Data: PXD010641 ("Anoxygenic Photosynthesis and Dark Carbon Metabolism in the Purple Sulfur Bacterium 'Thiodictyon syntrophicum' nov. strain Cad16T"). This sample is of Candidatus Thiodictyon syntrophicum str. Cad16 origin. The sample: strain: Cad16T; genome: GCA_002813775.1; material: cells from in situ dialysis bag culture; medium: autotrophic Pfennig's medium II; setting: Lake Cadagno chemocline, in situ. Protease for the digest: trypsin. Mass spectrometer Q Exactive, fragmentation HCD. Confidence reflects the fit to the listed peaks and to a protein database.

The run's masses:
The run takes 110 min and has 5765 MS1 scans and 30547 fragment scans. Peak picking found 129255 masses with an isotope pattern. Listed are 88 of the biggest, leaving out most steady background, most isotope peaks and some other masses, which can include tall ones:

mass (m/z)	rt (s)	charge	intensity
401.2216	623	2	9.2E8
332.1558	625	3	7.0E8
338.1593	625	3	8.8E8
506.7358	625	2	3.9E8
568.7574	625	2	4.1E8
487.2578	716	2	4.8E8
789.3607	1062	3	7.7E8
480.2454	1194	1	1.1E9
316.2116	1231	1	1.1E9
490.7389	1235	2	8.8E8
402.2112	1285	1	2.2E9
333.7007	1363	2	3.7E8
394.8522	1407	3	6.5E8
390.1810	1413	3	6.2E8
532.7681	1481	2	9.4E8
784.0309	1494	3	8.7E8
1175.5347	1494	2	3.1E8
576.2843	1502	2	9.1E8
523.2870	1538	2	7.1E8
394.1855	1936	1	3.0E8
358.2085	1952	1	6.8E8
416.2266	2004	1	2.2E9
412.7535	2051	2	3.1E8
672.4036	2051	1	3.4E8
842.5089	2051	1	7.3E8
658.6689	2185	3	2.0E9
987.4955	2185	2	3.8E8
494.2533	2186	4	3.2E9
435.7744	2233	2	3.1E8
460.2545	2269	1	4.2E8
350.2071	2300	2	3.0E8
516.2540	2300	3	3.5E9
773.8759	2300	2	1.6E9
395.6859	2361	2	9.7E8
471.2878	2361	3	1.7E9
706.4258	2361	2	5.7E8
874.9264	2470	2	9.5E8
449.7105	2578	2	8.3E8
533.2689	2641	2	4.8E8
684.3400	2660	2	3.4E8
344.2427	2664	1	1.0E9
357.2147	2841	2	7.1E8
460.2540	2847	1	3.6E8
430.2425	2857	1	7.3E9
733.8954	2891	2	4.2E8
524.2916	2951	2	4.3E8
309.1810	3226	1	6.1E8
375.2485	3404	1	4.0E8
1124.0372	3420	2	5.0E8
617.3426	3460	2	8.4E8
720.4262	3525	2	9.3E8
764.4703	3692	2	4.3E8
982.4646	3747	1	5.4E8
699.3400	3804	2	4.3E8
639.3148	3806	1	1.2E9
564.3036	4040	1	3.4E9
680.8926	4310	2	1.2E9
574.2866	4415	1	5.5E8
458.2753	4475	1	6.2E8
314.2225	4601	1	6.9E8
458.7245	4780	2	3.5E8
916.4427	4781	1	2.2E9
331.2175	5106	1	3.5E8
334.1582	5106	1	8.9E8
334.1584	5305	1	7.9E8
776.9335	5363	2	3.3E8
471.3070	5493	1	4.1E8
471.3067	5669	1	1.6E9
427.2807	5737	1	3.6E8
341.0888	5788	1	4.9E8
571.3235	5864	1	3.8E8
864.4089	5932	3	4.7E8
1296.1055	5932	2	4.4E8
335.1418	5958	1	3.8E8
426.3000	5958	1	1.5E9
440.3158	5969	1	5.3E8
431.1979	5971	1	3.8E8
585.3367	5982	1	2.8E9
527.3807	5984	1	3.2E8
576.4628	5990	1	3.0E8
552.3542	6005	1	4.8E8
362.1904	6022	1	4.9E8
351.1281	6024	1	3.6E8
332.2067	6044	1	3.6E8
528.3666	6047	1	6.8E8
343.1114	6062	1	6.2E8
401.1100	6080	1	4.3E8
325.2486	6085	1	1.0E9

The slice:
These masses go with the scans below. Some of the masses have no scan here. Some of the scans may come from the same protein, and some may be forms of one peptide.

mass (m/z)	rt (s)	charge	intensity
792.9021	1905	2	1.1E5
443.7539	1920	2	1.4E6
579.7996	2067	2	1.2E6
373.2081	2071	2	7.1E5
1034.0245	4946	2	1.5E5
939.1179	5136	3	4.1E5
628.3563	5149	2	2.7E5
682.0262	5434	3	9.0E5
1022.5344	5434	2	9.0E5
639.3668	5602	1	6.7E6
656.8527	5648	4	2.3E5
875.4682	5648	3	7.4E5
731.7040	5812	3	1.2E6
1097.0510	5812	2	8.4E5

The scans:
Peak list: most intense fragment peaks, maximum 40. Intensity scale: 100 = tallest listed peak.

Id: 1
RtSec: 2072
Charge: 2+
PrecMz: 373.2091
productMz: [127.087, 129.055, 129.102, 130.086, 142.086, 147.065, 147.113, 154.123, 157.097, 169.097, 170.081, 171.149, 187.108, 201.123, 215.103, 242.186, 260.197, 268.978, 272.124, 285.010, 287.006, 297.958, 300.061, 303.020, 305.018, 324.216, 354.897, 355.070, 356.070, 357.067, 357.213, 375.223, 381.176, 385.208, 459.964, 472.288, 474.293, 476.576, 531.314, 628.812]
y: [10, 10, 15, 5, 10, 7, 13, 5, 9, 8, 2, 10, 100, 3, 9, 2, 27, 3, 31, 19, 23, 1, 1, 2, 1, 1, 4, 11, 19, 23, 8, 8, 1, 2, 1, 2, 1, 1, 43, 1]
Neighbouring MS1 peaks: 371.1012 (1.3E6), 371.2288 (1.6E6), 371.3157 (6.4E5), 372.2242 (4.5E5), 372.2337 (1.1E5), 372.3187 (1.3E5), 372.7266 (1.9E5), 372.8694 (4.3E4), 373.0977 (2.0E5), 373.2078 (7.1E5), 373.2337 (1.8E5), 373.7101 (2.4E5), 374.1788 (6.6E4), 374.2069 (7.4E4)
Peaks accounted for: 147.11 (y1 +K) | 260.20 (y2 +L) | 375.22 (y3 +D) | 474.29 (y4 +V) | 531.31 (y5 +G) | 215.10 (b2 +DV) | 272.12 (b3 +G) | 129.10 (y1-H2O) | 130.09 (y1-NH3) | 242.19 (y2-H2O) | 357.21 (y3-H2O) | 187.11 (a2) | 157.10 (internal VG) | 385.21 (internal GVDL)
Candidate: DVGVDLK
Match probability: 0.99
From: Phenylacetate-coenzyme A ligase (THSYN_10235, A0A2K8U6W3, Candidatus Thiodictyon)

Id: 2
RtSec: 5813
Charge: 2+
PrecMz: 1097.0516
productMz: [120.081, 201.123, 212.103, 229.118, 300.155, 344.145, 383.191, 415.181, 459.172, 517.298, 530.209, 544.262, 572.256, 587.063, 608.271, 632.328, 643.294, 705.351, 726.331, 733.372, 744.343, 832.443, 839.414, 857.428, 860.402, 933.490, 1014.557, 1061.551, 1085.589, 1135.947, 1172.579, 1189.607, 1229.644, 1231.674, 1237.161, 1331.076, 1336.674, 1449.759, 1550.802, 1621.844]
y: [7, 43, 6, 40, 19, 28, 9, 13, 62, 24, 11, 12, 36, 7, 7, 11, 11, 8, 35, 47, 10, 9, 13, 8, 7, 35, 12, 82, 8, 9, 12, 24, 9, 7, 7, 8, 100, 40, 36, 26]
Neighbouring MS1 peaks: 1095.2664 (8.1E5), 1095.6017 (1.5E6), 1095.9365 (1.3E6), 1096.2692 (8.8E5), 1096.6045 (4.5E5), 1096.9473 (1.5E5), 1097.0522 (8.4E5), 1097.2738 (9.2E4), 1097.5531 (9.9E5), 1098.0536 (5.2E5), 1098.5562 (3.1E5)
Peaks accounted for: 517.30 (y4) | 632.33 (y5 +D) | 733.37 (y6 +T) | 832.44 (y7 +V) | 933.49 (y8 +T) | 1061.55 (y10 +GA) | 1189.61 (y11 +Q) | 1336.67 (y12 +F) | 1449.76 (y13 +L) | 1550.80 (y14 +T) | 1621.84 (y15 +A) | 229.12 (b2 +DL) | 344.15 (b3 +D) | 459.17 (b4 +D) | 572.26 (b5 +L) | 643.29 (b6 +A) | 744.34 (b7 +T) | 857.43 (b8 +L) | 1172.58 (y11-NH3) | 726.33 (b7-H2O) | 839.41 (b8-H2O) | 201.12 (a2) | 544.26 (a5) | 300.16 (internal DLA) | 415.18 (internal DDLA) | 120.08 (F immonium)
Candidate: DLDDLATLFQGATVTDEQIK
Match probability: 0.99
From: DUF4878 domain-containing protein (THSYN_17370, A0A2K8UAV4, Candidatus Thiodictyon)

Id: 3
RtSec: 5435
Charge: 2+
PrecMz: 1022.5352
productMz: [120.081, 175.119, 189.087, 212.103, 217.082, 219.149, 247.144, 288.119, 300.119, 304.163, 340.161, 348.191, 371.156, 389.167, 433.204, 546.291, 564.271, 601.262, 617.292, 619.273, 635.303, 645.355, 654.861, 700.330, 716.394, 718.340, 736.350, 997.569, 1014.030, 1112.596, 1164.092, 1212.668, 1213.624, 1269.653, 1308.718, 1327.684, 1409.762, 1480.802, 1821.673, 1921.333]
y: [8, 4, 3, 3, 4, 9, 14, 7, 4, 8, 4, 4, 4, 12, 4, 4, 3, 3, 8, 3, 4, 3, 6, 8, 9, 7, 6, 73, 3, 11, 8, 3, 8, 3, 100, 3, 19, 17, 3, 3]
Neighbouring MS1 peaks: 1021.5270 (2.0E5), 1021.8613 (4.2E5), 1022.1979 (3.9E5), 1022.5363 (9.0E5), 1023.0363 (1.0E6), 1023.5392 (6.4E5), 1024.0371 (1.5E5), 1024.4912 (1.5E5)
Peaks accounted for: 175.12 (y1 +R) | 304.16 (y2 +E) | 433.20 (y3 +E) | 546.29 (y4 +I) | 645.36 (y5 +V) | 716.39 (y6 +A) | 997.57 (y9 +PLA) | 1112.60 (y10 +D) | 1308.72 (y12 +PV) | 654.86 (y12^2) | 1409.76 (y13 +T) | 1480.80 (y14 +A) | 247.14 (b2 +FV) | 348.19 (b3 +T) | 564.27 (b5 +SE) | 635.30 (b6 +A) | 736.35 (b7 +T) | 617.29 (b6-H2O) | 718.34 (b7-H2O) | 219.15 (a2) | 189.09 (internal TS) | 217.08 (internal SE) | 288.12 (internal SEA) | 389.17 (internal TSEA) | 120.08 (F immonium)
Candidate: FVTSEATPVDPLAAVIEER
Match probability: 0.99
From: Nitroreductase domain-containing protein (THSYN_08170, A0A2K8U5U4, Candidatus Thiodictyon)

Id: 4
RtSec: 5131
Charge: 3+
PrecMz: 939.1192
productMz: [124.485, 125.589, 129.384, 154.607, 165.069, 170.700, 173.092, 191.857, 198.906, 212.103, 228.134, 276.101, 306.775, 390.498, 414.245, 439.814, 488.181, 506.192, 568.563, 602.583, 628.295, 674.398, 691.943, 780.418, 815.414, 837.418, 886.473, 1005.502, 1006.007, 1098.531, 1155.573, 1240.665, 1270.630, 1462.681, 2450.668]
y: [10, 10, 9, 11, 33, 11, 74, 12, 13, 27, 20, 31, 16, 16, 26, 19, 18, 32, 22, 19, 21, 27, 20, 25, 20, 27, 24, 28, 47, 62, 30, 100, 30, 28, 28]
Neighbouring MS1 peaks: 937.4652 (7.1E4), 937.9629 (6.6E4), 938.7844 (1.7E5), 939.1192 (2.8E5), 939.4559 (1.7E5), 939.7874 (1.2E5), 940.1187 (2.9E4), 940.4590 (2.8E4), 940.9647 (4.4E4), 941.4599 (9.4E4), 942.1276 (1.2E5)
Peaks accounted for: 414.25 (y4) | 674.40 (y6 +FL) | 886.47 (y8 +PD) | 1240.67 (y12) | 1005.50 (y20^2) | 1098.53 (y21^2 +W) | 276.10 (b2 +M[Oxidation]Q) | 506.19 (b4 +TE) | 212.10 (b2-CH4SO) | 488.18 (b4-H2O) | 1006.01 (y20^2+i)
Candidate: M[Oxidation]QTELWNDAAGGFHPVSAPDFLPAAR with an M+1 precursor
Match probability: 0.90
From: Phenylacetate-coenzyme A ligase (THSYN_10235, A0A2K8U6W3, Candidatus Thiodictyon)

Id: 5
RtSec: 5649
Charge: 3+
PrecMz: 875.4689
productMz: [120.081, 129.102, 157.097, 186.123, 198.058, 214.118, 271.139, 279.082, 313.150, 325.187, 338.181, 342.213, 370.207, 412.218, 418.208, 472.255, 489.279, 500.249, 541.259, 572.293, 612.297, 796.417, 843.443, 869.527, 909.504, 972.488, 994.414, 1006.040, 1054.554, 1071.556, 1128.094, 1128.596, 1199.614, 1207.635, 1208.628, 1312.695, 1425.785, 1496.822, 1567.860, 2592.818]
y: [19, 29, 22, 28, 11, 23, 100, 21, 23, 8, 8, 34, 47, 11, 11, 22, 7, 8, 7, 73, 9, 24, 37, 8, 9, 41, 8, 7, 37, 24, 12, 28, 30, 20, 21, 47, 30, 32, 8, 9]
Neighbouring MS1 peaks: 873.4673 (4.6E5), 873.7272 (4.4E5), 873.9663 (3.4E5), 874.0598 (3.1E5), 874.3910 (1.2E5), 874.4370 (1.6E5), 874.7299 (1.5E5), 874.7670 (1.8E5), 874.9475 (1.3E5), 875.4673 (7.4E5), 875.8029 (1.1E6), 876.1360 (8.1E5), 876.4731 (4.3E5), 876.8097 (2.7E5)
Peaks accounted for: 338.18 (y2 +YR) | 572.29 (y4 +PH) | 843.44 (y7 +GTL) | 972.49 (y8 +E) | 1071.56 (y9 +V) | 1496.82 (y13) | 1567.86 (y14 +A) | 1006.04 (y18^2) | 1054.55 (y19^2 +P) | 1128.09 (y20^2 +F) | 157.10 (b2 +GV) | 271.14 (b3 +N) | 370.21 (b4 +V) | 1199.61 (b12) | 1312.70 (b13 +L) | 1425.79 (b14 +L) | 500.25 (b5-NH3) | 129.10 (a2) | 342.21 (a4) | 186.12 (internal VN-CO) | 214.12 (internal VN) | 313.15 (internal PSQ) | 412.22 (internal PSQV) | 541.26 (internal PSQVE) | 612.30 (internal PSQVEA) | 120.08 (F immonium) | 1128.60 (y20^2+i)
Candidate: GVNVFPSQVEAALLQVEGTLPHYR
Match probability: 0.99
From: Phenylacetate-coenzyme A ligase (THSYN_10235, A0A2K8U6W3, Candidatus Thiodictyon)

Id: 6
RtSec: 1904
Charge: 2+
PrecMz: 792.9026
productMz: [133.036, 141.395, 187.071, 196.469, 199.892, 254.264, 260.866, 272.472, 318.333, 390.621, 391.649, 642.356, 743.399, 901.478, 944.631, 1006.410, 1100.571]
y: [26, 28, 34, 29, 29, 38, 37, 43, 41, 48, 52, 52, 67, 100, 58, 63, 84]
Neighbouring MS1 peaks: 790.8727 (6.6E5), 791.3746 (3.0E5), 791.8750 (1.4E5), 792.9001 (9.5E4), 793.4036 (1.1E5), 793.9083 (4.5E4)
Peaks accounted for: 743.40 (y7) | 901.48 (y9 +SA) | 1100.57 (y12 +GAA)
Candidate: VGEQAGAASAPEAAVTR
Match probability: 0.60
Next best: other, 0.40
From: Type VI secretion protein (THSYN_11395, A0A2K8U7E2, Candidatus Thiodictyon), if the peptide is right

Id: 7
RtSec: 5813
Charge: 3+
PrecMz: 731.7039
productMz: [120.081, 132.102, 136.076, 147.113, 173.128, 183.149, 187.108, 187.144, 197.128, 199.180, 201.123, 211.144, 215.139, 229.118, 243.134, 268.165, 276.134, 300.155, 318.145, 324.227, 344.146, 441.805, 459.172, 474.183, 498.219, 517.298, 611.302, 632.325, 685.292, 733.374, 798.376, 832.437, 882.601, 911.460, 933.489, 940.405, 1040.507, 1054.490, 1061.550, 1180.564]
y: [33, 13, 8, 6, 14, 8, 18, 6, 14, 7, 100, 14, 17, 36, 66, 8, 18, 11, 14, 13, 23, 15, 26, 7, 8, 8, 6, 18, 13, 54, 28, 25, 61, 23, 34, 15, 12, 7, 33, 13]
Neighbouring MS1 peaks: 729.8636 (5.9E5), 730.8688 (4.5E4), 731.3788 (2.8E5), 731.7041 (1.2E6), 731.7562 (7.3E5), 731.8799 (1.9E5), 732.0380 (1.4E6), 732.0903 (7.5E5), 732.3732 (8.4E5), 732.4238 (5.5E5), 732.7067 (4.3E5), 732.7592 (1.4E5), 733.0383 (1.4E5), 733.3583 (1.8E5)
Same neutral mass as scan 2, in a different charge state and at about the same time. The peaks in common include scan 2's b3, b4, y4, y5, y6, y7, y8 and y10.
Peaks accounted for: 147.11 (y1 +K) | 517.30 (y4 +EQI) | 632.33 (y5 +D) | 733.37 (y6 +T) | 832.44 (y7 +V) | 933.49 (y8 +T) | 1061.55 (y10 +GA) | 229.12 (b2 +DL) | 344.15 (b3 +D) | 459.17 (b4 +D) | 201.12 (a2) | 187.14 (internal TL-CO) | 197.13 (internal TL-H2O) | 215.14 (internal TL) | 276.13 (internal FQ) | 300.16 (internal DLA) | 474.18 (internal TDEQ) | 120.08 (F immonium)
Candidate: DLDDLATLFQGATVTDEQIK
Match probability: 0.99
From: DUF4878 domain-containing protein (THSYN_17370, A0A2K8UAV4, Candidatus Thiodictyon)
Likely also present: VDHGFEILEGTLPLLITVVK (3+), giving 685.29 (b6) | 798.38 (b7) | 882.60 (y8) | 911.46 (b8) | 1040.51 (b9)

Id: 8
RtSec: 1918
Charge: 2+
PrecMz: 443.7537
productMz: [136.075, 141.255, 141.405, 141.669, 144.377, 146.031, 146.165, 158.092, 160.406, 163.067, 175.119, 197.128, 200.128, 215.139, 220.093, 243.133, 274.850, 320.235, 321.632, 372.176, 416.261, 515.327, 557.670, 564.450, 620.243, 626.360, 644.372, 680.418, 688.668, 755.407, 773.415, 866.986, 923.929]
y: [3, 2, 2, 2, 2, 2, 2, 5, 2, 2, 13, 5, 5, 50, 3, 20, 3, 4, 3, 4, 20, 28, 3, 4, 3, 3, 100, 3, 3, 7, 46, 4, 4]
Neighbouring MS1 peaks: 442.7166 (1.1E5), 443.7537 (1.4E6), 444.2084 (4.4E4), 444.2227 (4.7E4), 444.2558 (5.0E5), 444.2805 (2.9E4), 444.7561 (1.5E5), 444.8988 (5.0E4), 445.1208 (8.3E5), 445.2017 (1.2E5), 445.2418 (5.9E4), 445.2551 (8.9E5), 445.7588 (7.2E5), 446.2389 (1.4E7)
Peaks accounted for: 175.12 (y1 +R) | 416.26 (y3 +QL) | 515.33 (y4 +V) | 644.37 (y5 +E) | 773.42 (y6 +E) | 243.13 (b2 +LE) | 372.18 (b3 +E) | 158.09 (y1-NH3) | 626.36 (y5-H2O) | 755.41 (y6-H2O) | 215.14 (a2)
Candidate: LEEVQLR
Match probability: 0.99
From: Phenylacetate-coenzyme A ligase (THSYN_10235, A0A2K8U6W3, Candidatus Thiodictyon)

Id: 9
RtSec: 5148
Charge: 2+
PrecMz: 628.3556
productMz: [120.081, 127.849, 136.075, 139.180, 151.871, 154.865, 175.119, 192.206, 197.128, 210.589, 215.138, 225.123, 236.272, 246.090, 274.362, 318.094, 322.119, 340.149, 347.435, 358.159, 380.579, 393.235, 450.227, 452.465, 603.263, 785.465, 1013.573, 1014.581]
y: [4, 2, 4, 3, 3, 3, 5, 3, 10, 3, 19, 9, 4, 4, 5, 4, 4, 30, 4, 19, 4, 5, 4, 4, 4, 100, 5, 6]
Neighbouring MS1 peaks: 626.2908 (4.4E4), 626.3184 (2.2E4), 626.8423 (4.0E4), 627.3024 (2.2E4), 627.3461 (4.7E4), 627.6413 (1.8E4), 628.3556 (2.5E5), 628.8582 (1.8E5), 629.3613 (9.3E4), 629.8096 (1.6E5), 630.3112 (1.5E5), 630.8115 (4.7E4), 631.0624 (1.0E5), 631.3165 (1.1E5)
Peaks accounted for: 175.12 (y1 +R) | 785.47 (y7) | 393.24 (y7^2) | 1013.57 (y9 +DI) | 358.16 (b3 +EID) | 225.12 (b2-H2O) | 340.15 (b3-H2O) | 215.14 (a2) | 197.13 (internal PV) | 120.08 (F immonium) | 1014.58 (y9+i)
Candidate: EIDIPGPVFLR
Match probability: 0.90
From: Oleate hydratase (THSYN_30470, A0A2K8UI71, Candidatus Thiodictyon)

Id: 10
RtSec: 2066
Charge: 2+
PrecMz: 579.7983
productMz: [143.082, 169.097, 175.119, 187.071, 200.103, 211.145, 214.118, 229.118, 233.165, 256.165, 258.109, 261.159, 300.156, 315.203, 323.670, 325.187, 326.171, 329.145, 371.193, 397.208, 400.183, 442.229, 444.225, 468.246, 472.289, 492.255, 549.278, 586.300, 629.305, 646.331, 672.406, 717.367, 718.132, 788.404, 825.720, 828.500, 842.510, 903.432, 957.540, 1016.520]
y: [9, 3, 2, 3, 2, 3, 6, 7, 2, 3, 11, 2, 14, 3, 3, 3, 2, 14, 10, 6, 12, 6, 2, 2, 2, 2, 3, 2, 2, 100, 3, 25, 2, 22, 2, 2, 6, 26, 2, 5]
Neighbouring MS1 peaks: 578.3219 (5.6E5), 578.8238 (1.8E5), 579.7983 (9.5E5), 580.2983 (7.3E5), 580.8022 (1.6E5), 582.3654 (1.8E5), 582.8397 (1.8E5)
Peaks accounted for: 175.12 (y1 +R) | 492.26 (y4 +PGY) | 549.28 (y5 +G) | 646.33 (y6 +P) | 323.67 (y6^2) | 717.37 (y7 +A) | 788.40 (y8 +A) | 903.43 (y9 +D) | 1016.52 (y10 +L) | 143.08 (b2 +AA) | 256.17 (b3 +L) | 371.19 (b4 +D) | 442.23 (b5 +A) | 629.31 (y6-NH3) | 169.10 (internal AP) | 187.07 (internal DA) | 229.12 (internal LD) | 258.11 (internal DAA) | 300.16 (internal ALD)
Candidate: AALDAAPGPGYR
Match probability: 0.99
From: Nitroreductase domain-containing protein (THSYN_08170, A0A2K8U5U4, Candidatus Thiodictyon)

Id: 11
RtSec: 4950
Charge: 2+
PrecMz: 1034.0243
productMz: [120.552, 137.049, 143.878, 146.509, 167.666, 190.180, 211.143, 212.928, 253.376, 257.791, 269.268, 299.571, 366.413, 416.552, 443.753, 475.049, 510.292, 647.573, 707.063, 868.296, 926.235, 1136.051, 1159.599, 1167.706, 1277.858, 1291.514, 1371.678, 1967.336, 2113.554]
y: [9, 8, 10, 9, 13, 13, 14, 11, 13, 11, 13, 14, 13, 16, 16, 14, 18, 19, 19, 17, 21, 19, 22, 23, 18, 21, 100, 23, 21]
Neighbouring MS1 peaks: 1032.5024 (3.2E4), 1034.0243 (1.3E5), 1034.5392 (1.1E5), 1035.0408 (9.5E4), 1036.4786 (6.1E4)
Peaks accounted for: 1159.60 (y11) | 1371.68 (y13 +PD) | 211.14 (b2 +LP) | 510.29 (b5 +VEA)
Candidate: LPVEAWPDGVSLPETAETR
Match probability: 0.60
Next best: other, 0.40
From: ABC transporter ATP-binding protein (THSYN_04935, A0A2K8U456, Candidatus Thiodictyon), if the peptide is right

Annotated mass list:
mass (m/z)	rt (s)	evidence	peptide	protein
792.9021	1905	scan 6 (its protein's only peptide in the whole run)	VGEQAGAASAPEAAVTR (uncertain)	Type VI secretion protein (A0A2K8U7E2), if the peptide is right (rests on one peptide)
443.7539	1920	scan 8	LEEVQLR	Phenylacetate-coenzyme A ligase (A0A2K8U6W3)
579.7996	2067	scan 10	AALDAAPGPGYR	Nitroreductase domain-containing protein (A0A2K8U5U4)
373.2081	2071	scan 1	DVGVDLK	Phenylacetate-coenzyme A ligase (A0A2K8U6W3)
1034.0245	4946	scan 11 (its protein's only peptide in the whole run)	LPVEAWPDGVSLPETAETR (uncertain)	ABC transporter ATP-binding protein (A0A2K8U456), if the peptide is right (rests on one peptide)
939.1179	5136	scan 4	M[Oxidation]QTELWNDAAGGFHPVSAPDFLPAAR with an M+1 precursor	Phenylacetate-coenzyme A ligase (A0A2K8U6W3)
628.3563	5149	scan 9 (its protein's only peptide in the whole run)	EIDIPGPVFLR	Oleate hydratase (A0A2K8UI71) (rests on one peptide)
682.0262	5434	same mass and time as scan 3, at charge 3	FVTSEATPVDPLAAVIEER	Nitroreductase domain-containing protein (A0A2K8U5U4)
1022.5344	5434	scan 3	FVTSEATPVDPLAAVIEER	Nitroreductase domain-containing protein (A0A2K8U5U4)
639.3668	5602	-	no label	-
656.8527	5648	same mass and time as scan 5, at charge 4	GVNVFPSQVEAALLQVEGTLPHYR	Phenylacetate-coenzyme A ligase (A0A2K8U6W3)
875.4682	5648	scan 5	GVNVFPSQVEAALLQVEGTLPHYR	Phenylacetate-coenzyme A ligase (A0A2K8U6W3)
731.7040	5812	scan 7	DLDDLATLFQGATVTDEQIK	DUF4878 domain-containing protein (A0A2K8UAV4)
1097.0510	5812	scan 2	DLDDLATLFQGATVTDEQIK	DUF4878 domain-containing protein (A0A2K8UAV4)

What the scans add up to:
- Scans 1, 4, 5 and 8: 4 peptides of Phenylacetate-coenzyme A ligase (THSYN_10235, A0A2K8U6W3, Candidatus Thiodictyon). These scans cover residues 1-33, 206-212 and 346-369 of its 444 residues.
- Scans 3 and 10: 2 peptides of Nitroreductase domain-containing protein (THSYN_08170, A0A2K8U5U4, Candidatus Thiodictyon). These scans cover residues 98-116 and 134-145 of its 362 residues.